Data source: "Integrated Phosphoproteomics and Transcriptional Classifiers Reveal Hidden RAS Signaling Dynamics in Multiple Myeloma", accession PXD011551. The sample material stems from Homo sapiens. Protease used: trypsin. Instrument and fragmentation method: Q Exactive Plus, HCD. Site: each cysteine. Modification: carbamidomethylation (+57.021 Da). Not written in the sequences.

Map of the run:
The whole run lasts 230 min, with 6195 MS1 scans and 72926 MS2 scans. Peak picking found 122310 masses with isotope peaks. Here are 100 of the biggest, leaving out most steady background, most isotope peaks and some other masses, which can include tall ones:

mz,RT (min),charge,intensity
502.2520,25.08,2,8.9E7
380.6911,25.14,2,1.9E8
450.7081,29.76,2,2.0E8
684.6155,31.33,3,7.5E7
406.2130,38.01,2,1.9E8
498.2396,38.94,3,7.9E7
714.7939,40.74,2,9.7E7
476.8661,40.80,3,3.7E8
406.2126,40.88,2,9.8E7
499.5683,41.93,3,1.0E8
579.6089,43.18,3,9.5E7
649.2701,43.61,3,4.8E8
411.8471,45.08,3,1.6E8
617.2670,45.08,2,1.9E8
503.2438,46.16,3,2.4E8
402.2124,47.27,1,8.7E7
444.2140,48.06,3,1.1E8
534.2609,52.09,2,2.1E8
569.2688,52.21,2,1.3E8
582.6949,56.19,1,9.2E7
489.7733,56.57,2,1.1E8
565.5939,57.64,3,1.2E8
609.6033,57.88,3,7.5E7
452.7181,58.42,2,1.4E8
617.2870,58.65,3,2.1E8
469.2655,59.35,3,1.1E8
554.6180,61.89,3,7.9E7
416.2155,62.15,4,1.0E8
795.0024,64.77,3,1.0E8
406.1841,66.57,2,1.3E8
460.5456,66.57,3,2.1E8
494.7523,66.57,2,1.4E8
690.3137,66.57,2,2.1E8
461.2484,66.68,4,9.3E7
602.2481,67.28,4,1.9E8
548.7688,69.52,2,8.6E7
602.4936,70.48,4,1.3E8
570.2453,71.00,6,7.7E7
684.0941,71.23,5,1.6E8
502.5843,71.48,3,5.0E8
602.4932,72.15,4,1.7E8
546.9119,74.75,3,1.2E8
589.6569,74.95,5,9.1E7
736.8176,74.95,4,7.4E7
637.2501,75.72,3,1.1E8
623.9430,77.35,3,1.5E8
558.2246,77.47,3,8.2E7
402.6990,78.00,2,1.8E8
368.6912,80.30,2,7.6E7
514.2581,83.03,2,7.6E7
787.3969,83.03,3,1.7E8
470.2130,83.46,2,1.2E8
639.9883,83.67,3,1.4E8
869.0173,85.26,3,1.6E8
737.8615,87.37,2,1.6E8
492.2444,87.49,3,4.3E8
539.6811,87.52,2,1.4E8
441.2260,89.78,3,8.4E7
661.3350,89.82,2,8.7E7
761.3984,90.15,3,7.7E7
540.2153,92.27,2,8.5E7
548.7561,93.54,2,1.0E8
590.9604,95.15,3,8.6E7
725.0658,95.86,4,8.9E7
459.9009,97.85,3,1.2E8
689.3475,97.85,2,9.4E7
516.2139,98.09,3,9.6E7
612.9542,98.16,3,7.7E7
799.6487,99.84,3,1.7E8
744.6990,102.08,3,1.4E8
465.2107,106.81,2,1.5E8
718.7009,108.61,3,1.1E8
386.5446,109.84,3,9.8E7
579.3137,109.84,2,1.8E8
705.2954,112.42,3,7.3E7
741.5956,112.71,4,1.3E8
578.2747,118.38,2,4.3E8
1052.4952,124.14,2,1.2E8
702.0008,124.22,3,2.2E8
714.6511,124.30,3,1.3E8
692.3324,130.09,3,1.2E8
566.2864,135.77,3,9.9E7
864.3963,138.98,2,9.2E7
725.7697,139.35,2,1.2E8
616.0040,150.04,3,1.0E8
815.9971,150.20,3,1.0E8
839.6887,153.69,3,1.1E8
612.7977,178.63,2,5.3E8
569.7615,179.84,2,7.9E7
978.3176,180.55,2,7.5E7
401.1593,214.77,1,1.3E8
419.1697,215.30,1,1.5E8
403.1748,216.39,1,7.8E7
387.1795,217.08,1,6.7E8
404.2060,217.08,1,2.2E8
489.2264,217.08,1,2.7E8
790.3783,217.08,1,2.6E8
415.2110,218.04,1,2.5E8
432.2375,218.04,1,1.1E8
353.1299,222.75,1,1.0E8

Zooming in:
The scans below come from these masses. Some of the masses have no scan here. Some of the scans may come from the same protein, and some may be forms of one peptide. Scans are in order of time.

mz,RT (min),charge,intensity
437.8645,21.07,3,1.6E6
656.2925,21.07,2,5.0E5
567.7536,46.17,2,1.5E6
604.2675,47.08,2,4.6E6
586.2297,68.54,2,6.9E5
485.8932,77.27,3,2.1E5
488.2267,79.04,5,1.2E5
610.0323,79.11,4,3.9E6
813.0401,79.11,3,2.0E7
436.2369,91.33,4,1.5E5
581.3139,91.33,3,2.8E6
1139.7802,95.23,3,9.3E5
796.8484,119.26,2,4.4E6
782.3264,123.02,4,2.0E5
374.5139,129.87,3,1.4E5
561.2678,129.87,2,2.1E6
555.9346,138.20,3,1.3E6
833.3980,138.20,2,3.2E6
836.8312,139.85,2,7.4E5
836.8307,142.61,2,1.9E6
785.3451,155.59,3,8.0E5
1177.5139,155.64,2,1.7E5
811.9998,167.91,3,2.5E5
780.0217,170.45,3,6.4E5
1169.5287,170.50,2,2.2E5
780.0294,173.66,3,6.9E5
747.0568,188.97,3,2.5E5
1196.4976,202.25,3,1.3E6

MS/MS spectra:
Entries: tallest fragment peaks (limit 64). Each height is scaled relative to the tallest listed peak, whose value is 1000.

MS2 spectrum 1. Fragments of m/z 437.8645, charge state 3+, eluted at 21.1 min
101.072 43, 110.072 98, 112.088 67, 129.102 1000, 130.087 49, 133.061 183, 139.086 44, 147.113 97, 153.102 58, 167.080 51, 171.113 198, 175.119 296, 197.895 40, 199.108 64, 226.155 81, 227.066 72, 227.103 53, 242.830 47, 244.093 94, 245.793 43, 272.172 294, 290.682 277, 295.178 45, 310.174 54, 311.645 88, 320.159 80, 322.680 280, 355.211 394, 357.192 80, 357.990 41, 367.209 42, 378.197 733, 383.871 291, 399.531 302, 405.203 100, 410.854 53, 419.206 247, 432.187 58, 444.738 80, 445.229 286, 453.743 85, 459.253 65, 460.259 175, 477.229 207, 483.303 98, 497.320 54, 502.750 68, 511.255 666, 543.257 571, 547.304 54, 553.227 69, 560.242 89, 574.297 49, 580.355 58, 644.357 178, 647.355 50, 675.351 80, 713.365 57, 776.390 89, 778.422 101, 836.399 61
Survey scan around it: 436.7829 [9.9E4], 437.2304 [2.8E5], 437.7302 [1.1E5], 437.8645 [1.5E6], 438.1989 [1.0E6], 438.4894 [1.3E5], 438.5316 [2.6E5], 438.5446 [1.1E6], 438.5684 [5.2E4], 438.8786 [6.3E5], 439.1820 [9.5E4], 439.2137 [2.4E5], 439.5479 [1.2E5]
Marked peaks: 175.119: y1; 272.172: y2; 419.206: y3; 547.304: y4; 644.357: y5; 322.680: y5 2+; 355.211: y3-CH4SO; 483.303: y4-CH4SO; 580.355: y5-CH4SO; 290.682: y5-CH4SO 2+; 357.192: y6-H3PO4 2+; 543.257: y9-H3PO4 2+; 227.103: b2-NH3; 405.203: prec-H3PO4 3+; 432.187: prec-NH3 3+; 101.072: imm Q; 112.088: imm R-NH3
First choice: KDQES(ph)PKM(ox)PR
Confidence in the match: 99%
From: Phosphatidylinositol 3,4,5-trisphosphate 5-phosphatase 1 (INPP5D, Q92835)

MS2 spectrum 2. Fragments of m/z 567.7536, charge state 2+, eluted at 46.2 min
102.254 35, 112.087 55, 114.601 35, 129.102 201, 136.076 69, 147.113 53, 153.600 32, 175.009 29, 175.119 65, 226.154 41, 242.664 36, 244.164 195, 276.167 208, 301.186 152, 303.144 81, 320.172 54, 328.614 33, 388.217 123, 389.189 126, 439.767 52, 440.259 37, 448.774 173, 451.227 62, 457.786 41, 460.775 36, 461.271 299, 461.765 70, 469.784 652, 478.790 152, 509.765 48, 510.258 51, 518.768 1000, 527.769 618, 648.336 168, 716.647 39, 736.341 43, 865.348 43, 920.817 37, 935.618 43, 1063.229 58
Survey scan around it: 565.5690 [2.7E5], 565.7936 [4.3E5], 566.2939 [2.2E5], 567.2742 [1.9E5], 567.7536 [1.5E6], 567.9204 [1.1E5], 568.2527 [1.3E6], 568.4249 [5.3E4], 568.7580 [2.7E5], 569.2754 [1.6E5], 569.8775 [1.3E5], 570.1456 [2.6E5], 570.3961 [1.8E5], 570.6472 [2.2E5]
Marked peaks: 147.113: y1; 244.164: y2; 301.186: y3; 388.217: y4; 648.336: y6; 320.172: b2; 129.102: y1-H2O; 226.154: y2-H2O; 303.144: b2-NH3; 389.189: b3-H3PO4; 736.341: b6-H3PO4; 518.768: prec-H3PO4 2+; 112.087: imm R-NH3; 136.076: imm Y
First choice: YRS(ph)PYSGPK
Confidence in the match: 99%
From: RNA-binding protein 39 (RBM39, Q14498)

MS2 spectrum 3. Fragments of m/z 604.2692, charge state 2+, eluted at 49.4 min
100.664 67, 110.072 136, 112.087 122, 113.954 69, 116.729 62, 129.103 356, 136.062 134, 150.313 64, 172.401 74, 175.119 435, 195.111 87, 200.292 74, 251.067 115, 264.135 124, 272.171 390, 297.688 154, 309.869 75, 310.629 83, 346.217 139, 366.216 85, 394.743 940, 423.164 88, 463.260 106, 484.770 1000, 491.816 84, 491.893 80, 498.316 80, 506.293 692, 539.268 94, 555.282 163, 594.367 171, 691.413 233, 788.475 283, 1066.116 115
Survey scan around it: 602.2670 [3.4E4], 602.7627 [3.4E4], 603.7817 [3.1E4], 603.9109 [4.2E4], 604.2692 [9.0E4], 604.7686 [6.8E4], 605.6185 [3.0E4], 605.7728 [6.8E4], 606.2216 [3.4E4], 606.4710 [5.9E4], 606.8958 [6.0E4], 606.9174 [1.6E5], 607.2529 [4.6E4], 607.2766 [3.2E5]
Marked peaks: 175.119: y1; 272.171: y2; 555.282: prec-H3PO4 2+; 112.087: imm R-NH3
First choice: KKT(ph)T(ph)VSMPR
Confidence in the match: 15%
Not ruled out: KKTT(ph)VS(ph)MPR (15%); KKT(ph)TVS(ph)MPR (15%)
From: Histone-lysine N-methyltransferase NSD2 (NSD2, O96028), if the peptide is right

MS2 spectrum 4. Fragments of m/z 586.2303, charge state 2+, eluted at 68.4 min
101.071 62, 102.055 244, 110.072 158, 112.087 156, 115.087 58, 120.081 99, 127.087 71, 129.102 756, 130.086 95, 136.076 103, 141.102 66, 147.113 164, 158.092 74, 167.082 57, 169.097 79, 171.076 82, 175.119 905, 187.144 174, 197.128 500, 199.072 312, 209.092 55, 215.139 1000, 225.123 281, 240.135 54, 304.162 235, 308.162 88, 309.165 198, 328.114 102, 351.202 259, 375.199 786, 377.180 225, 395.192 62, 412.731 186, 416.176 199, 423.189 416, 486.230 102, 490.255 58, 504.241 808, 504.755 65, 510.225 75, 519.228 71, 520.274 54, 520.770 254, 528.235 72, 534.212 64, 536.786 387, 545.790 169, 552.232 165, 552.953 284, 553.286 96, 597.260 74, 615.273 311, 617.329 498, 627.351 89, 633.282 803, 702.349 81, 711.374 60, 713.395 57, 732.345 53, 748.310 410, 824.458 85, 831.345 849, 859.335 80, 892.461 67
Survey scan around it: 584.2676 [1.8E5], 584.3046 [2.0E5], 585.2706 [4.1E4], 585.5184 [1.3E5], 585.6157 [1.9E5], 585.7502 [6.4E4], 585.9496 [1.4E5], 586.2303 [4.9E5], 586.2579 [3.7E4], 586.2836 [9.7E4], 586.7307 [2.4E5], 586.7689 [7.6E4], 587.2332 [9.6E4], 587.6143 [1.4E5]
Marked peaks: 175.119: y1; 304.162: y2; 375.199: y3; 504.241: y4; 633.282: y5; 748.310: y6; 158.092: y1-NH3; 486.230: y4-H2O; 615.273: y5-H2O; 831.345: y7-H3PO4; 416.176: y7-H3PO4 2+; 225.123: b2-H2O; 102.055: a1; 215.139: a2; 112.087: imm R-NH3
First choice: ELT(ph)DEEAER
Confidence in the match: 99%
From: Nuclear migration protein nudC (NUDC, Q9Y266)

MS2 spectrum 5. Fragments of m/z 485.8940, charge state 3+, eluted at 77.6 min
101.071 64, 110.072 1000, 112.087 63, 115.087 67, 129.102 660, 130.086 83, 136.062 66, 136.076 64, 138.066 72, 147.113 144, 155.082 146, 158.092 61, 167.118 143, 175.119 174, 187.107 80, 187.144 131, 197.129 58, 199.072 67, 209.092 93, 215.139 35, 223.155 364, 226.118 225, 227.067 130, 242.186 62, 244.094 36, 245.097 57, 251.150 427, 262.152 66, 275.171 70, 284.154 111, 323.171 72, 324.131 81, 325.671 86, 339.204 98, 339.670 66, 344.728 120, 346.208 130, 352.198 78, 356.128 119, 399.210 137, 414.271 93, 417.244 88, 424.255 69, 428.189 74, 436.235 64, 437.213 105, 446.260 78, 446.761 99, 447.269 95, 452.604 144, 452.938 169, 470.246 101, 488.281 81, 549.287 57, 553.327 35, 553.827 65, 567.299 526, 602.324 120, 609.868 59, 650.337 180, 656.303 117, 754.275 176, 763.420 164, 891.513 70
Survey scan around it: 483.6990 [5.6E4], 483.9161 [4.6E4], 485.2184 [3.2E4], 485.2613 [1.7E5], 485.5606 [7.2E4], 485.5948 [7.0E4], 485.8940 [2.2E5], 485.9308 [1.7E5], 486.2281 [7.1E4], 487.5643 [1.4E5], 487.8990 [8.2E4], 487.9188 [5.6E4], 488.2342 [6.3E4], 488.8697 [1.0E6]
Marked peaks: 147.113: y1; 275.171: y2; 650.337: y6; 325.671: y6 2+; 763.420: y7; 129.102: y1-H2O; 130.086: y1-NH3; 101.071: imm Q; 136.076: imm Y
First choice: KFSSY(ph)LGNGFQK
Confidence in the match: 50%
Not ruled out: KFSS(ph)YLGNGFQK (5%)
From: Coiled-coil domain-containing protein 190 (CCDC190, Q86UF4), if the peptide is right

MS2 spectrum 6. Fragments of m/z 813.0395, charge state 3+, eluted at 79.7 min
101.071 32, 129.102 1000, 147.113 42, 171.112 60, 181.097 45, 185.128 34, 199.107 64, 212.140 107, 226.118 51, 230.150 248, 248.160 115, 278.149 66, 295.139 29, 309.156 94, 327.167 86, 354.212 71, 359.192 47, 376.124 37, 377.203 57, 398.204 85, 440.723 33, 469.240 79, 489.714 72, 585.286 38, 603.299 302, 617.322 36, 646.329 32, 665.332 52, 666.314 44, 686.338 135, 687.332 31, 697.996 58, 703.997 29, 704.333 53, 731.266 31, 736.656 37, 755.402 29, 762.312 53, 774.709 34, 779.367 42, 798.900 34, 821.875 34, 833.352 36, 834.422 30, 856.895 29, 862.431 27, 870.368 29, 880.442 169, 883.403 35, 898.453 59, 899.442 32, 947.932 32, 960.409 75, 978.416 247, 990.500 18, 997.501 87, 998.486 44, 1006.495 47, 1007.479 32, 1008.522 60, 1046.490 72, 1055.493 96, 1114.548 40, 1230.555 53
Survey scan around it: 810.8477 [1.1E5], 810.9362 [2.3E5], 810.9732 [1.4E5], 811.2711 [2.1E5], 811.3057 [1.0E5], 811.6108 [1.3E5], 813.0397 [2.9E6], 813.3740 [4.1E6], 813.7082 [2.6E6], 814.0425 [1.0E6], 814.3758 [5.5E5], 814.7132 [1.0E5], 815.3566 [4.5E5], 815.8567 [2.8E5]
Marked peaks: 147.113: y1; 248.160: y2; 377.203: y3; 603.299: y5; 978.416: y8; 489.714: y8 2+; 870.368: y15 2+; 736.656: y20 3+; 230.150: b2; 755.402: b8; 129.102: y1-H2O; 359.192: y3-H2O; 585.286: y5-H2O; 686.338: y6-H3PO4; 880.442: y8-H3PO4; 960.409: y8-H2O; 440.723: y8-H3PO4 2+; 856.895: y16-H3PO4 2+; 1055.493: y20-H3PO4 2+; 212.140: b2-H2O; 1046.490: b20-H3PO4 2+; 171.112: internal-PT-CO; 181.097: internal-PT-H2O; 199.107: internal-PT; 226.118: internal-PQ; 309.156: internal-PTQ-H2O; 327.167: internal-PTQ; 354.212: internal-PQK; 376.124: internal-PPT(ph); 398.204: internal-PTQA; 469.240: internal-PTQAA; 731.266: internal-PPT(ph)PEE; 101.071: imm Q
First choice: TKPTQAAGPSS(ph)PQKPPT(ph)PEETK
Confidence in the match: 85%
Not ruled out: TKPTQAAGPS(ph)SPQKPPT(ph)PEETK (15%)
From: DNA repair protein XRCC1 (XRCC1, P18887)

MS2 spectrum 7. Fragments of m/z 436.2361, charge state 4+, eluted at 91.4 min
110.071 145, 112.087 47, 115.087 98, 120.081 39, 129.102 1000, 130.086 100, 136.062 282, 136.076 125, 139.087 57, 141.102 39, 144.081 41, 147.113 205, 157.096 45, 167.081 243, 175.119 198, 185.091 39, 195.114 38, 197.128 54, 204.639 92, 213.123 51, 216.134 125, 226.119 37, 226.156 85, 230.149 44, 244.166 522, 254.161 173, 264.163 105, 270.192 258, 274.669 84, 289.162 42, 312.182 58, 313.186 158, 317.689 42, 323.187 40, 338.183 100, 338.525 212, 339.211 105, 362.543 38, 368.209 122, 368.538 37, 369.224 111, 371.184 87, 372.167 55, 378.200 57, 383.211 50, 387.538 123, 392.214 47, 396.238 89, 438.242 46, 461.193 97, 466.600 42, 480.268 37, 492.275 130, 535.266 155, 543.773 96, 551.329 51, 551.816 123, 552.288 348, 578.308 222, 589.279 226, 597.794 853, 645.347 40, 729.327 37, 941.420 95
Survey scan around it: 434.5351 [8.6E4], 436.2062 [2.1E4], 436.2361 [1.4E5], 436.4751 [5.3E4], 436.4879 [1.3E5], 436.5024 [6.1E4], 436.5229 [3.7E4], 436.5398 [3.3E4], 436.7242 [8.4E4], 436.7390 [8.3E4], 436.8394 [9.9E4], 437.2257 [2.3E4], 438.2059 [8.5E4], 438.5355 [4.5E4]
Marked peaks: 147.113: y1; 244.166: y2; 264.163: y5 2+; 230.149: b2; 129.102: y1-H2O; 130.086: y1-NH3; 226.156: y2-H2O; 551.816: y11-H3PO4 2+; 213.123: b2-NH3
First choice: KTPSKPPAQLS(ph)PSVPK
Confidence in the match: 85%
From: DNA repair protein XRCC1 (XRCC1, P18887)

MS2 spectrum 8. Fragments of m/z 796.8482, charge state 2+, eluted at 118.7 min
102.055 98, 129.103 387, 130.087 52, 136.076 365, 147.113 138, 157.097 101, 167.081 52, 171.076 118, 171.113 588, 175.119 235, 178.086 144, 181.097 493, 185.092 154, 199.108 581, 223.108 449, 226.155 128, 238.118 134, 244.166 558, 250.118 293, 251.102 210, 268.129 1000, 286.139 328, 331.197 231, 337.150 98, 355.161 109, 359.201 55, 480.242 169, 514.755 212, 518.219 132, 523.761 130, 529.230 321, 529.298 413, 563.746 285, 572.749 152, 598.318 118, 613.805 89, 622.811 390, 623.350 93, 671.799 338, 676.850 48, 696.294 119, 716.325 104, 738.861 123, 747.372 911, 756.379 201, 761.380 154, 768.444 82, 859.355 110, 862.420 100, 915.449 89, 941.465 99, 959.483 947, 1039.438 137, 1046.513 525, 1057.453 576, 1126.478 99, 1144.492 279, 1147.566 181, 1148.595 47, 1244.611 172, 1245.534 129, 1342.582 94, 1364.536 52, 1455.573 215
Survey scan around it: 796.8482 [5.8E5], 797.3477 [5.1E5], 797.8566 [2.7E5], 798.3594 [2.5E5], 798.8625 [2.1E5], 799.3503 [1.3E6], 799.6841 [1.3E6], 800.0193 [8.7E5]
Marked peaks: 147.113: y1; 244.166: y2; 331.197: y3; 529.298: y5; 696.294: y6; 859.355: y7; 1057.453: y9; 529.230: y9 2+; 1144.492: y10; 572.749: y10 2+; 1245.534: y11; 1342.582: y12; 671.799: y12 2+; 251.102: b2; 129.103: y1-H2O; 130.087: y1-NH3; 226.155: y2-H2O; 598.318: y6-H3PO4; 761.380: y7-H3PO4; 862.420: y8-H3PO4; 959.483: y9-H3PO4; 1039.438: y9-H2O; 480.242: y9-H3PO4 2+; 1046.513: y10-H3PO4; 1126.478: y10-H2O; 523.761: y10-H3PO4 2+; 563.746: y10-H2O 2+; 1147.566: y11-H3PO4; 1244.611: y12-H3PO4; 622.811: y12-H3PO4 2+; 518.219: b5-H2O; 716.325: b7-H2O; 223.108: a2; 157.097: internal-SP-CO; 167.081: internal-SP-H2O; 171.113: internal-PT-CO; 181.097: internal-PT-H2O; 185.092: internal-SP; 199.108: internal-PT; 268.129: internal-SPT-H2O; 286.139: internal-SPT; 136.076: imm Y
First choice: YSPTSPTYS(ph)PTSPK
Confidence in the match: 99%
From: DNA-directed RNA polymerase II subunit RPB1 (POLR2A, P24928)

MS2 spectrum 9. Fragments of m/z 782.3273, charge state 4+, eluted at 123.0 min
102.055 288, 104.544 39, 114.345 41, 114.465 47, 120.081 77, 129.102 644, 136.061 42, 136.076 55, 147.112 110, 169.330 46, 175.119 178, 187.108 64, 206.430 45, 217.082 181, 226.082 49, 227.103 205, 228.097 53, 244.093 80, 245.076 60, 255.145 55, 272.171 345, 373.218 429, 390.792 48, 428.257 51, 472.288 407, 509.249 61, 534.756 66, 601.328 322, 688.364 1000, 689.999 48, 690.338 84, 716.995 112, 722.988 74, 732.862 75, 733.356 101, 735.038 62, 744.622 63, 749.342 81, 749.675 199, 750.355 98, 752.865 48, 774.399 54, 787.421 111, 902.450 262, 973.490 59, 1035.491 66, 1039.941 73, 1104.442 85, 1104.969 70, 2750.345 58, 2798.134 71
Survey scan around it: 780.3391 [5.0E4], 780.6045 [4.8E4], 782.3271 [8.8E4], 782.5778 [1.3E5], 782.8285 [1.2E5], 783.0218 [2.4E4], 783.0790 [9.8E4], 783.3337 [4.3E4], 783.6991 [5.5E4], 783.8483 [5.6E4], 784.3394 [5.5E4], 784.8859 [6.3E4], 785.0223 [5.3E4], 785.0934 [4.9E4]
Marked peaks: 175.119: y1; 272.171: y2; 373.218: y3; 472.288: y4; 601.328: y5; 688.364: y6; 787.421: y7; 902.450: y8; 973.490: y9; 774.399: b8; 1035.491: b11; 255.145: y2-NH3; 509.249: b11-H2O 2+; 187.108: internal-VS; 217.082: internal-SE; 245.076: internal-DE; 102.055: imm E
First choice: KVTSPSSSSSSS(ph)SSDSESDDEADVSEVTPR
Confidence in the match: 15%
Not ruled out: KVTSPSSSSSSSSS(ph)DSESDDEADVSEVTPR (15%); KVTSPSSSSSSSS(ph)SDSESDDEADVSEVTPR (15%); KVTSPSSSSSSSSSDS(ph)ESDDEADVSEVTPR (15%)
From: Isoform 2 of NADH dehydrogenase [ubiquinone] flavoprotein 3, mitochondrial (NDUFV3, P56181-2), if the peptide is right

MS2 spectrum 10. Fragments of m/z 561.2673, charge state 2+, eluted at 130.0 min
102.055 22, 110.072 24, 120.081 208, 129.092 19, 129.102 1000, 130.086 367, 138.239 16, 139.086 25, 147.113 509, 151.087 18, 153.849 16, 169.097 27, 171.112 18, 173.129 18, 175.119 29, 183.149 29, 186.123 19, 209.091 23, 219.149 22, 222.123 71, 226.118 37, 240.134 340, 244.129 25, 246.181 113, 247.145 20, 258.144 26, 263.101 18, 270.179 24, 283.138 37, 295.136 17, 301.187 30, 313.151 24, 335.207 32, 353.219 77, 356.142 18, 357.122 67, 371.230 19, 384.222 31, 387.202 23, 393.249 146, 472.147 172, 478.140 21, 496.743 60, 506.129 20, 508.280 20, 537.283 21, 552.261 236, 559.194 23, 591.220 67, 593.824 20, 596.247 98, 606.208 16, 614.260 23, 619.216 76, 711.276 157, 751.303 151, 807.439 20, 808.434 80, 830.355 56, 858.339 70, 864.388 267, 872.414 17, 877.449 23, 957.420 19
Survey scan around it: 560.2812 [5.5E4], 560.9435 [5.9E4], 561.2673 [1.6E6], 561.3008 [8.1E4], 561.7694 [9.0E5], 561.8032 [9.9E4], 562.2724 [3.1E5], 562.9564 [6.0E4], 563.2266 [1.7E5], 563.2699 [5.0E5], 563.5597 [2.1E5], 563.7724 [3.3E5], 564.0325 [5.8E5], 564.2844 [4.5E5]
Marked peaks: 147.113: y1; 246.181: y2; 393.249: y3; 508.280: y4; 751.303: y5; 864.388: y6; 496.743: y7 2+; 258.144: b2; 371.230: b3; 614.260: b4; 129.102: y1-H2O; 130.086: y1-NH3; 240.134: b2-H2O; 353.219: b3-H2O; 596.247: b4-H2O; 711.276: b5-H2O; 356.142: b5-H2O 2+; 858.339: b6-H2O; 957.420: b7-H2O; 102.055: a1; 552.261: prec-H2O 2+; 219.149: internal-FV-CO; 247.145: internal-FV; 263.101: internal-DF; 357.122: internal-LY(ph); 472.147: internal-LY(ph)D; 506.129: internal-Y(ph)DF; 619.216: internal-LY(ph)DF; 120.081: imm F
First choice: EKLY(ph)DFVK
Confidence in the match: 99%
From: Phosphatidylinositol 3,4,5-trisphosphate 5-phosphatase 1 (INPP5D, Q92835)

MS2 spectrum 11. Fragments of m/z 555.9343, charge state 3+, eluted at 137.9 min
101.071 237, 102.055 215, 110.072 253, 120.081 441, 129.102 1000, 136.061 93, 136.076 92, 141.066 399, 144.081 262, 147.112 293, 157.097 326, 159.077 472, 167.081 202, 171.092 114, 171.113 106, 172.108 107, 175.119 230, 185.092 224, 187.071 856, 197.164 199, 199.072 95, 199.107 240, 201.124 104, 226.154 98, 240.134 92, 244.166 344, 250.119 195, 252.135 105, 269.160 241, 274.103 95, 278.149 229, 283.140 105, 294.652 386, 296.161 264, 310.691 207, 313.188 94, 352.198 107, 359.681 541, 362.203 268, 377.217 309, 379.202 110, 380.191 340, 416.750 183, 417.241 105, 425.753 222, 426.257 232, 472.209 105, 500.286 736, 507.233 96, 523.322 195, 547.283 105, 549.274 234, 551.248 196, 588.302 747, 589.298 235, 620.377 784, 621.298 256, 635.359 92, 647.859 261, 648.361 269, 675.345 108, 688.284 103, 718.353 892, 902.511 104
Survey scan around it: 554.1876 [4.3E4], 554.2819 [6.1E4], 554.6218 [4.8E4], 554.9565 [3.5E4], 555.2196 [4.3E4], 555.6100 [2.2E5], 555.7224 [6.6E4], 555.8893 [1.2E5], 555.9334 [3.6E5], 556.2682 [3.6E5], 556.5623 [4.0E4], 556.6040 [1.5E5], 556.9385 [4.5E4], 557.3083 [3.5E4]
Marked peaks: 147.112: y1; 244.166: y2; 621.298: y5; 718.353: y6; 359.681: y6 2+; 549.274: y10 2+; 187.071: b2; 274.103: b3; 129.102: y1-H2O; 226.154: y2-H2O; 313.188: y3-H3PO4; 157.097: y3-H3PO4 2+; 523.322: y5-H3PO4; 620.377: y6-H3PO4; 310.691: y6-H3PO4 2+; 902.511: y9-H3PO4; 500.286: y10-H3PO4 2+; 647.859: y13-H3PO4 2+; 551.248: b6-H2O; 159.077: a2; 167.081: internal-SP-H2O; 171.113: internal-PT-CO; 185.092: internal-SP; 199.107: internal-PT; 252.135: internal-PPG; 278.149: internal-PPT-H2O; 283.140: internal-PGQ; 296.161: internal-PPT; 380.191: internal-PPGQ; 547.283: internal-PPTPPG; 101.071: imm Q; 102.055: imm E; 648.361: y13-H3PO4 2+ M+1
First choice: GESPPTPPGQPPIS(ph)PK
Confidence in the match: 99%
From: Phosphatidylinositol 3,4,5-trisphosphate 5-phosphatase 1 (INPP5D, Q92835)

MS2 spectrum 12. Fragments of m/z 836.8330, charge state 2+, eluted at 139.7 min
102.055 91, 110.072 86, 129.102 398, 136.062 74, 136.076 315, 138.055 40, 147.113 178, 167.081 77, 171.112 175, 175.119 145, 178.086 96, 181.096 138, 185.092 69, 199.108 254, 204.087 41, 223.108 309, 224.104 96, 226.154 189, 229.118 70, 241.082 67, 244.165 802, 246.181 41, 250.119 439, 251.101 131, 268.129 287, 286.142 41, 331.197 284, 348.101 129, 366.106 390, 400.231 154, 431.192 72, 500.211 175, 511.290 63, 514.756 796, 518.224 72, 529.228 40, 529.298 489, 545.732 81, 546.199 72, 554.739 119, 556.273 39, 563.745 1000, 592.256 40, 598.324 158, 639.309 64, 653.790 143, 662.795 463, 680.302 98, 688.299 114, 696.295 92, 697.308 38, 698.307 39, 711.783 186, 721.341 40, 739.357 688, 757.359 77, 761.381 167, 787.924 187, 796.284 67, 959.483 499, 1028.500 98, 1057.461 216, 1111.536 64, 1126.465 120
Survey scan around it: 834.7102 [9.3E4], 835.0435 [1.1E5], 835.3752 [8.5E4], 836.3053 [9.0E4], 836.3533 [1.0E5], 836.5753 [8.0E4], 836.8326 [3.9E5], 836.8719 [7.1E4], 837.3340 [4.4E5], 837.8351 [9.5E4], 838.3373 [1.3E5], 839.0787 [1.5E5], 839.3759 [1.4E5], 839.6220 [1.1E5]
Relative to scan 8, the neutral mass is about 79.97 Da heavier. Shared peaks include that scan's b2, y1, y2, y3, y5, y6, y9 and y9 2+. Shifted by that mass, divided by the ion's charge: scan 8's y12 2+ to 711.783.
Marked peaks: 147.113: y1; 244.165: y2; 331.197: y3; 529.298: y5; 696.295: y6; 1057.461: y9; 529.228: y9 2+; 711.783: y12 2+; 251.101: b2; 129.102: y1-H2O; 226.154: y2-H2O; 511.290: y5-H2O; 598.324: y6-H3PO4; 761.381: y7-H3PO4; 959.483: y9-H3PO4; 563.745: y10-H3PO4 2+; 662.795: y12-H3PO4 2+; 431.192: b4-H2O; 518.224: b5-H3PO4; 796.284: b7-H2O; 223.108: a2; 167.081: internal-SP-H2O; 171.112: internal-PT-CO; 181.096: internal-PT-H2O; 185.092: internal-SP; 199.108: internal-PT; 268.129: internal-SPT-H2O; 286.142: internal-SPT; 366.106: internal-PTS(ph); 136.076: imm Y
First choice: YSPTS(ph)PTYS(ph)PTSPK
Confidence in the match: 98%
From: DNA-directed RNA polymerase II subunit RPB1 (POLR2A, P24928)

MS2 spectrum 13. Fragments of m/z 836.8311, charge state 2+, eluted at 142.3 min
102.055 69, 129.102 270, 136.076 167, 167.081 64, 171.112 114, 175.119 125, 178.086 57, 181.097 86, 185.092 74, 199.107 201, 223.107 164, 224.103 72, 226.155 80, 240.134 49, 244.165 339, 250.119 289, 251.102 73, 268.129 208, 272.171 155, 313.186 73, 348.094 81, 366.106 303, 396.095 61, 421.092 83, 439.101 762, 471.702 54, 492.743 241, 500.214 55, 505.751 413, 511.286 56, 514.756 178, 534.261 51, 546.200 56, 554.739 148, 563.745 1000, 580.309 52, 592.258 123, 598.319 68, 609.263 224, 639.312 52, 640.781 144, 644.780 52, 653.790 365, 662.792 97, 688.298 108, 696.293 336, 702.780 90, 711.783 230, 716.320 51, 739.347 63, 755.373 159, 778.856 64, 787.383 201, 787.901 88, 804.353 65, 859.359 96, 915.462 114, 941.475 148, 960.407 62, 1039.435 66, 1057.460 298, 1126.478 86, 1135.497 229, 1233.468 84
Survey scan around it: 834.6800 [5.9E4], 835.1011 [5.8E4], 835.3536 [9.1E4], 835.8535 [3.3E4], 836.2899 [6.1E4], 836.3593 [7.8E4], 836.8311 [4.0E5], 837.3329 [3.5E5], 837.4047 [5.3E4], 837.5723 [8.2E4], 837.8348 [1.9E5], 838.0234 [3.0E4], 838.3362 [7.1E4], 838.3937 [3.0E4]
Same precursor as scan 12, but 3 min later. A modification may sit on another residue here, which would move the fragments between the two sites. The peaks in common include that scan's b2, y2, y6, y9 and y12 2+.
Marked peaks: 244.165: y2; 609.263: y5; 696.293: y6; 859.359: y7; 960.407: y8; 1057.460: y9; 711.783: y12 2+; 251.102: b2; 129.102: y1-H2O; 226.155: y2-H2O; 313.186: y3-H3PO4; 511.286: y5-H3PO4; 598.319: y6-H3PO4; 471.702: y8-H2O 2+; 1126.478: y10-H3PO4; 563.745: y10-H3PO4 2+; 662.792: y12-H3PO4 2+; 702.780: y12-H2O 2+; 716.320: b7-H3PO4; 223.107: a2; 348.094: internal-PTS(ph)-H2O; 366.106: internal-PTS(ph); 136.076: imm Y
First choice: YSPTS(ph)PTYSPTS(ph)PK
Confidence in the match: 95%
From: DNA-directed RNA polymerase II subunit RPB1 (POLR2A, P24928)

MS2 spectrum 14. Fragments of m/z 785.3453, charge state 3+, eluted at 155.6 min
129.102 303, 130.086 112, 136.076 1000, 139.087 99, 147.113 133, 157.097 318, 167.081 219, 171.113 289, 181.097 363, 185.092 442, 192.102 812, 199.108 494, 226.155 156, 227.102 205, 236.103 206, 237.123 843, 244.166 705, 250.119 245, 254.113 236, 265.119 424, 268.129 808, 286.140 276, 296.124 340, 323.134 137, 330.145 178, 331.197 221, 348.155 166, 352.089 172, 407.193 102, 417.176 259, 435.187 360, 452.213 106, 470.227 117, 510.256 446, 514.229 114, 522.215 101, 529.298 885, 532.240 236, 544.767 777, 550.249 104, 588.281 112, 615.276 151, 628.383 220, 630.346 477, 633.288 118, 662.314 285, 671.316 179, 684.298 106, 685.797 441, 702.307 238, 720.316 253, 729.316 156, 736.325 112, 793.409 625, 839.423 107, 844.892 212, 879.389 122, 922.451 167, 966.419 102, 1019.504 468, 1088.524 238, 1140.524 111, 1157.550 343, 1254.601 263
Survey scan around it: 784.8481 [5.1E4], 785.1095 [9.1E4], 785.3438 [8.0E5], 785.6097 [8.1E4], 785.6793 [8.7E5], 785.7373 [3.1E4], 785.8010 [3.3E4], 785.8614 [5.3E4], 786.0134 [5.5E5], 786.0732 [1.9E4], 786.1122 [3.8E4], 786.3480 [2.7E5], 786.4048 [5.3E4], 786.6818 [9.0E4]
Marked peaks: 147.113: y1; 244.166: y2; 331.197: y3; 529.298: y5; 630.346: y6; 793.409: y7; 922.451: y8; 1019.504: y9; 510.256: y9 2+; 685.797: y12 2+; 729.316: y13 2+; 265.119: b2; 550.249: b5; 129.102: y1-H2O; 130.086: y1-NH3; 226.155: y2-H2O; 157.097: y3-H2O 2+; 1088.524: y10-H3PO4; 544.767: y10-H3PO4 2+; 588.281: y11-H3PO4 2+; 532.240: b5-H2O; 879.389: b8-H2O; 966.419: b9-H2O; 237.123: a2; 167.081: internal-SP-H2O; 171.113: internal-TP-CO; 181.097: internal-TP-H2O; 185.092: internal-SP; 199.108: internal-TP; 227.102: internal-PE; 268.129: internal-PTS-H2O; 286.140: internal-PTS; 330.145: internal-PSY-H2O; 348.155: internal-PSY; 352.089: internal-PSS(ph); 435.187: internal-SPSY; 470.227: internal-PTSPS; 633.288: internal-PTSPSY; 136.076: imm Y
First choice: YTPTSPSYSPSS(ph)PEYTPTSPK
Confidence in the match: 95%
From: DNA-directed RNA polymerase II subunit RPB1 (POLR2A, P24928)

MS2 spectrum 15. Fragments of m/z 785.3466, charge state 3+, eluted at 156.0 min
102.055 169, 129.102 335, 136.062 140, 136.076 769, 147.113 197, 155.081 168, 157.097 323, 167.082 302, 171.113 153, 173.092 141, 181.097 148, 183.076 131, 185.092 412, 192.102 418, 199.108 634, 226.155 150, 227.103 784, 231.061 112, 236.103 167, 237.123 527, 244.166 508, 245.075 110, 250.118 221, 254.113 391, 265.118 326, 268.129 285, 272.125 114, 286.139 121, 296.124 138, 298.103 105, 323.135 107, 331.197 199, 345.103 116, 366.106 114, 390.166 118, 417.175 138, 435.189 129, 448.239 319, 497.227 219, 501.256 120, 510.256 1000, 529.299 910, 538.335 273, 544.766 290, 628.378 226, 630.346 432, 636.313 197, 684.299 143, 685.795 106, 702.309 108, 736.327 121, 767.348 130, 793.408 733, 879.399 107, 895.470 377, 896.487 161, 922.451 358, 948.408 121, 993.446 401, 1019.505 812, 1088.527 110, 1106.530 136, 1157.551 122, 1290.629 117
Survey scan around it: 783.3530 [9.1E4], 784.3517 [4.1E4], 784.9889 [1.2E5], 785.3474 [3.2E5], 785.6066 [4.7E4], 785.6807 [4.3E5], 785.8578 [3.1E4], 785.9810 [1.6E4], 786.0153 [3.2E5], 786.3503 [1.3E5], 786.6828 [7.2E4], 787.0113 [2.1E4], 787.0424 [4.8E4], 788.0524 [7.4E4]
Marked peaks: 147.113: y1; 244.166: y2; 331.197: y3; 529.299: y5; 630.346: y6; 793.408: y7; 922.451: y8; 1019.505: y9; 510.256: y9 2+; 685.795: y12 2+; 265.118: b2; 129.102: y1-H2O; 226.155: y2-H2O; 157.097: y3-H2O 2+; 501.256: y9-H2O 2+; 1088.527: y10-H3PO4; 544.766: y10-H3PO4 2+; 237.123: a2; 167.082: internal-SP-H2O; 171.113: internal-TP-CO; 181.097: internal-TP-H2O; 185.092: internal-SP; 199.108: internal-TP; 227.103: internal-PE; 254.113: internal-SPS-H2O; 268.129: internal-PTS-H2O; 272.125: internal-SPS; 286.139: internal-PTS; 390.166: internal-PEY; 435.189: internal-SPSY; 102.055: imm E; 136.076: imm Y
First choice: YTPTSPSYSPSS(ph)PEYTPTSPK
Confidence in the match: 30%
Not ruled out: YTPTSPSYS(ph)PSSPEYTPTSPK (30%); YTPTS(ph)PSYSPSSPEYTPTSPK (20%); YTPTSPS(ph)YSPSSPEYTPTSPK (10%)
From: DNA-directed RNA polymerase II subunit RPB1 (POLR2A, P24928)

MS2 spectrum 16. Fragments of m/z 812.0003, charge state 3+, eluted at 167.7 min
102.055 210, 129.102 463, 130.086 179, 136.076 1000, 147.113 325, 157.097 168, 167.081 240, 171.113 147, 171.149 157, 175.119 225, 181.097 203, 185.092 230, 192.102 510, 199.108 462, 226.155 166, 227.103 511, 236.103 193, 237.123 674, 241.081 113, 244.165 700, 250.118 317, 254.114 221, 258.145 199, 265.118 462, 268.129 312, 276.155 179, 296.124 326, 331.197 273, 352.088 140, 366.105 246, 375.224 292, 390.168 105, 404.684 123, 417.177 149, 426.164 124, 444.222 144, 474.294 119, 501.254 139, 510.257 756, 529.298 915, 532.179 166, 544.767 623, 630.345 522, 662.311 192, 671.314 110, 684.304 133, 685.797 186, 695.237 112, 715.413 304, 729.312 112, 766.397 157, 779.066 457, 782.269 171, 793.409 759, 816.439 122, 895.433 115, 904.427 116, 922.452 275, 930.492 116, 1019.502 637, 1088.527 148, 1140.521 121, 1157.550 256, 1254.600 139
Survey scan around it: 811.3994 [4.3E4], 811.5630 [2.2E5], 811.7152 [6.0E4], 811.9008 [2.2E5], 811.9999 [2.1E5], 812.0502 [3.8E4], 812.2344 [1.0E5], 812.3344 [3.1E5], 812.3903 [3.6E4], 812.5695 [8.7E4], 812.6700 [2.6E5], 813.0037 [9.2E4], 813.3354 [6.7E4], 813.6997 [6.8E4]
Marked peaks: 147.113: y1; 244.165: y2; 331.197: y3; 529.298: y5; 630.345: y6; 793.409: y7; 922.452: y8; 1019.502: y9; 510.257: y9 2+; 685.797: y12 2+; 729.312: y13 2+; 265.118: b2; 129.102: y1-H2O; 130.086: y1-NH3; 226.155: y2-H2O; 157.097: y3-H2O 2+; 501.254: y9-H2O 2+; 1088.527: y10-H3PO4; 544.767: y10-H3PO4 2+; 237.123: a2; 167.081: internal-PS-H2O; 171.113: internal-TP-CO; 181.097: internal-TP-H2O; 185.092: internal-PS; 199.108: internal-TP; 227.103: internal-PE; 352.088: internal-S(ph)PS; 366.105: internal-PTS(ph); 390.168: internal-PEY; 102.055: imm E; 136.076: imm Y
First choice: YTPTS(ph)PSYSPSS(ph)PEYTPTSPK
Confidence in the match: 50%
Not ruled out: YTPTSPS(ph)YSPSS(ph)PEYTPTSPK (20%); YTPTSPSYS(ph)PSS(ph)PEYTPTSPK (15%); YTPT(ph)SPSYSPSS(ph)PEYTPTSPK (5%)
From: DNA-directed RNA polymerase II subunit RPB1 (POLR2A, P24928)

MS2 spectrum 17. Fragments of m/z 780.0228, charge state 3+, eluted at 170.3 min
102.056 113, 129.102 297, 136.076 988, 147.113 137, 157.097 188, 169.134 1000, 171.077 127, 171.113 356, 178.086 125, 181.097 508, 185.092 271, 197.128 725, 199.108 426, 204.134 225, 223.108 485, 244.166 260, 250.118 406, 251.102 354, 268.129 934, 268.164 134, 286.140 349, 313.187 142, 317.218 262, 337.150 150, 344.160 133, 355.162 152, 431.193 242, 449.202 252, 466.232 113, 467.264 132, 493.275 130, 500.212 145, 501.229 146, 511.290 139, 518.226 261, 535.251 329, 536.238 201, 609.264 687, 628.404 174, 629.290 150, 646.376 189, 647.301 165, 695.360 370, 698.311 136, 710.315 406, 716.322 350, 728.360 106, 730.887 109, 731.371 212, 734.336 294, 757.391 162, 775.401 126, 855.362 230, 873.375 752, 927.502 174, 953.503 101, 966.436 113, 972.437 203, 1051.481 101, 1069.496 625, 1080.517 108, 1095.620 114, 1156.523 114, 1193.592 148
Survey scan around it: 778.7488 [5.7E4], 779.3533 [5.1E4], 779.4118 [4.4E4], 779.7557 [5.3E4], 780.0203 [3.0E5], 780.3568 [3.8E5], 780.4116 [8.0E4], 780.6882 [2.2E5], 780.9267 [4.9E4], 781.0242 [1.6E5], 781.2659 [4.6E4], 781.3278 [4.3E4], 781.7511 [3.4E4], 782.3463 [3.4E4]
Marked peaks: 147.113: y1; 244.166: y2; 609.264: y5; 710.315: y6; 873.375: y7; 972.437: y8; 1069.496: y9; 535.251: y9 2+; 1156.523: y10; 629.290: y11 2+; 251.102: b2; 449.202: b4; 536.238: b5; 734.336: b7; 129.102: y1-H2O; 313.187: y3-H3PO4; 157.097: y3-H3PO4 2+; 511.290: y5-H3PO4; 775.401: y7-H3PO4; 855.362: y7-H2O; 1051.481: y9-H2O; 431.193: b4-H2O; 518.226: b5-H2O; 716.322: b7-H2O; 223.108: a2; 169.134: internal-PV-CO; 171.113: internal-PT-CO; 181.097: internal-PT-H2O; 185.092: internal-SP; 197.128: internal-PV; 199.108: internal-PT; 268.129: internal-SPT-H2O; 286.140: internal-SPT; 647.301: internal-PTSPTY; 136.076: imm Y
First choice: YSPTSPTYSPTSPVYTPTS(ph)PK
Confidence in the match: 98%
From: DNA-directed RNA polymerase II subunit RPB1 (POLR2A, P24928)

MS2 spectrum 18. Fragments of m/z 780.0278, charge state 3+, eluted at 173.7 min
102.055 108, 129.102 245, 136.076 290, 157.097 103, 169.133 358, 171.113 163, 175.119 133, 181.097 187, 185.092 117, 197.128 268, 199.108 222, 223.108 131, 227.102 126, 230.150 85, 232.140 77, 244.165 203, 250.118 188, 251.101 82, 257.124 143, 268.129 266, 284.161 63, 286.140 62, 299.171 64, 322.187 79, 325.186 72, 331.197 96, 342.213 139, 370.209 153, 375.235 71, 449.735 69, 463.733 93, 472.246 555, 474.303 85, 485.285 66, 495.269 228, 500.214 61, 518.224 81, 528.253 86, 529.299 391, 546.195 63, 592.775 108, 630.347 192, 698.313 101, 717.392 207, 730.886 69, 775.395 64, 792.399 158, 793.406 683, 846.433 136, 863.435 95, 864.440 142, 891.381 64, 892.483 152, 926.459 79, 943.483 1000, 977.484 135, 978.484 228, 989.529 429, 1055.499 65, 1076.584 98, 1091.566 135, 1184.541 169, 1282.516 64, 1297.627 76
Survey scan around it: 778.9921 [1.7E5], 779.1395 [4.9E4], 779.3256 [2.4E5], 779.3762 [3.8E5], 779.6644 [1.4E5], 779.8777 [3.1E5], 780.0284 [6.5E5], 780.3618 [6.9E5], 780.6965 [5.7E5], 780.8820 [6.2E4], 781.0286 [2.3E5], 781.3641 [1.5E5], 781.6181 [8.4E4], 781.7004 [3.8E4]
Marked peaks: 244.165: y2; 331.197: y3; 529.299: y5; 630.347: y6; 793.406: y7; 892.483: y8; 989.529: y9; 495.269: y9 2+; 251.101: b2; 129.102: y1-H2O; 157.097: y3-H2O 2+; 775.395: y7-H2O; 518.224: b5-H2O; 223.108: a2; 268.129: internal-SPT-H2O; 284.161: internal-SPV; 286.140: internal-SPT; 136.076: imm Y
First choice: YSPTSPTYS(ph)PTSPVYTPTSPK
Confidence in the match: 35%
Not ruled out: YSPTS(ph)PTYSPTSPVYTPTSPK (20%); YSPTSPTYSPTS(ph)PVYTPTSPK (15%); YSPTSPTY(ph)SPTSPVYTPTSPK (5%)
From: DNA-directed RNA polymerase II subunit RPB1 (POLR2A, P24928), if the peptide is right
Apparently also in the isolation window: TKVGDGDLS(ph)AEEIPENEVSLR (3+, m/z 780.03): 175.119: y1; 230.150: b2; 375.235: y3; 474.303: y4; 717.392: y6; 846.433: y7; 943.483: y8; 1282.516: b12

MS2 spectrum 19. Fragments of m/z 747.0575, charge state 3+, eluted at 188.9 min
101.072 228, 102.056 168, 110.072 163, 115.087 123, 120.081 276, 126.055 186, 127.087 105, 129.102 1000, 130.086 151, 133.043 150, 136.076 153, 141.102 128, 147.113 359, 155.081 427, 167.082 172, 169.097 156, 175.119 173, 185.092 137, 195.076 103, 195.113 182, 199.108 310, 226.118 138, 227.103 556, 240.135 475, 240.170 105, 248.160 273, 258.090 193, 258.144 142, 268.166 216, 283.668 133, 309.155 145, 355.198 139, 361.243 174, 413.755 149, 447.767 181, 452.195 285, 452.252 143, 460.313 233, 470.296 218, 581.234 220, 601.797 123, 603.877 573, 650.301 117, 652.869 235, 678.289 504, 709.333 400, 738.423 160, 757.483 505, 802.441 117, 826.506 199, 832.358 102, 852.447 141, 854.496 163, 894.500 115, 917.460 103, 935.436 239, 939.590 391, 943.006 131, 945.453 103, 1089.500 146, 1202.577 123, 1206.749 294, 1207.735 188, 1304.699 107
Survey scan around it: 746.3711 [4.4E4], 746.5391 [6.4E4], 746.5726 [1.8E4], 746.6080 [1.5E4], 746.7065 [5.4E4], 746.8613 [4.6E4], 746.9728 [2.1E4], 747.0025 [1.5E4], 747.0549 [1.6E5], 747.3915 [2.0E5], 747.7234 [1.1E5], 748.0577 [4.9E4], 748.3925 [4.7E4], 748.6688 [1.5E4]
Marked peaks: 147.113: y1; 248.160: y2; 361.243: y3; 460.313: y4; 757.483: y7; 652.869: y12 2+; 258.144: b2; 355.198: b3; 452.252: b4; 709.333: b6; 935.436: b8; 1089.500: b10; 1202.577: b11; 601.797: b11 2+; 129.102: y1-H2O; 130.086: y1-NH3; 826.506: y8-H3PO4; 413.755: y8-H3PO4 2+; 939.590: y9-H3PO4; 470.296: y9-H3PO4 2+; 1206.749: y12-H3PO4; 603.877: y12-H3PO4 2+; 240.135: b2-H2O; 169.097: b3-H2O 2+; 127.087: internal-PG-CO; 155.081: internal-PG; 167.082: internal-PS-H2O; 185.092: internal-PS; 195.113: internal-PP; 199.108: internal-EP-CO; 227.103: internal-EP; 258.090: internal-PC; 268.166: internal-PGI; 452.195: internal-PPPC; 678.289: internal-PPPCPE; 102.056: imm E; 133.043: imm C(cam)
First choice: KEPPPCPEPGILS(ph)PSIVLTK
Confidence in the match: 90%
From: Phosphatidylinositol 3,4,5-trisphosphate 5-phosphatase 1 (INPP5D, Q92835)

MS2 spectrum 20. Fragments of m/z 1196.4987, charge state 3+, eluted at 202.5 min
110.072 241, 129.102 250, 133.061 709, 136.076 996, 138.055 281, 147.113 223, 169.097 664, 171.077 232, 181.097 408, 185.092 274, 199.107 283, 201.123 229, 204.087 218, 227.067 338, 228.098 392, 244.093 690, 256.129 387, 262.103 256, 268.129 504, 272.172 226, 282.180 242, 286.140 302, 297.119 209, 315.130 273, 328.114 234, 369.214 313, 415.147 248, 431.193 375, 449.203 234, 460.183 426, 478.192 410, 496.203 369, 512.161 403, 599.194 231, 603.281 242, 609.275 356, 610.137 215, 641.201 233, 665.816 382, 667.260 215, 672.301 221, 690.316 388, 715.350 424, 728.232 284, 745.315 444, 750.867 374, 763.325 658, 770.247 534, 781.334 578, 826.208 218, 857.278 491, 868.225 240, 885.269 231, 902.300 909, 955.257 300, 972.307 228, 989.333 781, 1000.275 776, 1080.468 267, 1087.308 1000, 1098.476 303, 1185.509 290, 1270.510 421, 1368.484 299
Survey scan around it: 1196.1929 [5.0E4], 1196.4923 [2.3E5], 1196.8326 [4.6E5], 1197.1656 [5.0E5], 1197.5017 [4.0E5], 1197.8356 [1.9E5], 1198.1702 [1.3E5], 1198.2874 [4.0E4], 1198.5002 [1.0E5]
Marked peaks: 133.061: y1; 262.103: y2; 1000.275: y8; 1087.308: y9; 1368.484: y12; 496.203: b5; 781.334: b8; 1098.476: b11; 1185.509: b12; 244.093: y2-H2O; 902.300: y8-H3PO4; 989.333: y9-H3PO4; 1270.510: y12-H3PO4; 228.098: b3-H2O; 478.192: b5-H2O; 763.325: b8-H2O; 1080.468: b11-H2O; 169.097: internal-PA; 181.097: internal-PT-H2O; 185.092: internal-SP; 199.107: internal-PT; 201.123: internal-SL; 256.129: internal-SPA; 268.129: internal-SPT-H2O; 282.180: internal-PAI; 286.140: internal-SPT; 328.114: internal-PDD; 369.214: internal-SPAI; 415.147: internal-SPDD; 449.203: internal-TYSP; 603.281: internal-PTSPGY; 610.137: internal-PDDS(ph)D; 136.076: imm Y
First choice: GSTYSPTSPGYSPTSPTYSLTSPAISPDDS(ph)DEEN
Confidence in the match: 90%
From: DNA-directed RNA polymerase II subunit RPB1 (POLR2A, P24928)

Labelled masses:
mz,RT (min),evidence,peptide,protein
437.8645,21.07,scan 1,KDQES(ph)PKM(ox)PR,INPP5D
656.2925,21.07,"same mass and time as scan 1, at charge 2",KDQES(ph)PKM(ox)PR,INPP5D
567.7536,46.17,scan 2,YRS(ph)PYSGPK,RBM39
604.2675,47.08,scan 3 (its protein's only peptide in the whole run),KKT(ph)T(ph)VSMPR (only a guess),"NSD2, if the peptide is right (rests on one peptide)"
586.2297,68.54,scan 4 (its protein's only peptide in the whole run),ELT(ph)DEEAER,NUDC (rests on one peptide)
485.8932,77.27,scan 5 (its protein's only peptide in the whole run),KFSSY(ph)LGNGFQK (uncertain),"CCDC190, if the peptide is right (rests on one peptide)"
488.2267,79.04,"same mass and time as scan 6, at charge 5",TKPTQAAGPSS(ph)PQKPPT(ph)PEETK (site uncertain),XRCC1
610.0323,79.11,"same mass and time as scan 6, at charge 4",TKPTQAAGPSS(ph)PQKPPT(ph)PEETK (site uncertain),XRCC1
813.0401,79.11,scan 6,TKPTQAAGPSS(ph)PQKPPT(ph)PEETK (site uncertain),XRCC1
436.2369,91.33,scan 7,KTPSKPPAQLS(ph)PSVPK,XRCC1
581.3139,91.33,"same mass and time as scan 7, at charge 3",KTPSKPPAQLS(ph)PSVPK,XRCC1
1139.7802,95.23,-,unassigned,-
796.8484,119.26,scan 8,YSPTSPTYS(ph)PTSPK,POLR2A
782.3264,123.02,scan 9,KVTSPSSSSSSS(ph)SSDSESDDEADVSEVTPR (only a guess),"NDUFV3, if the peptide is right"
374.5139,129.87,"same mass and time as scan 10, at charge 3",EKLY(ph)DFVK,INPP5D
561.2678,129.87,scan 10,EKLY(ph)DFVK,INPP5D
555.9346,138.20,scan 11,GESPPTPPGQPPIS(ph)PK,INPP5D
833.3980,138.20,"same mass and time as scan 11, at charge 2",GESPPTPPGQPPIS(ph)PK,INPP5D
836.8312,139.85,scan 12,YSPTS(ph)PTYS(ph)PTSPK,POLR2A
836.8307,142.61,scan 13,YSPTS(ph)PTYSPTS(ph)PK,POLR2A
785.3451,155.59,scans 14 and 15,YTPTSPSYSPSS(ph)PEYTPTSPK,POLR2A
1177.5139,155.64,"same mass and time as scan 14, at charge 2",YTPTSPSYSPSS(ph)PEYTPTSPK,POLR2A
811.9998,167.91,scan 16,YTPTS(ph)PSYSPSS(ph)PEYTPTSPK (site uncertain),POLR2A
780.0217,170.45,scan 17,YSPTSPTYSPTSPVYTPTS(ph)PK,POLR2A
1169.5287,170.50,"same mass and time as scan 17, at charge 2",YSPTSPTYSPTSPVYTPTS(ph)PK,POLR2A
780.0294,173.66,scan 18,YSPTSPTYS(ph)PTSPVYTPTSPK (only a guess),"POLR2A, if the peptide is right"
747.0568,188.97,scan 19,KEPPPCPEPGILS(ph)PSIVLTK,INPP5D
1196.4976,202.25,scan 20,GSTYSPTSPGYSPTSPTYSLTSPAISPDDS(ph)DEEN,POLR2A

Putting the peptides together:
- Scans 1, 10, 11 and 19: 4 peptides of Phosphatidylinositol 3,4,5-trisphosphate 5-phosphatase 1 (INPP5D, Q92835). These scans cover residues 862-869, 958-973 and 1035-1064 of its 1189 residues.
- Scans 6 and 7: 2 peptides of DNA repair protein XRCC1 (XRCC1, P18887). These scans cover residues 256-271 and 437-458 of its 633 residues.
- Scans 8, 12, 13, 14, 15, 16, 17 and 20: 4 peptides of DNA-directed RNA polymerase II subunit RPB1 (POLR2A, P24928). These scans cover residues 1839-1859, 1888-1922 and 1937-1970 of its 1970 residues. Scan 18 may belong here too.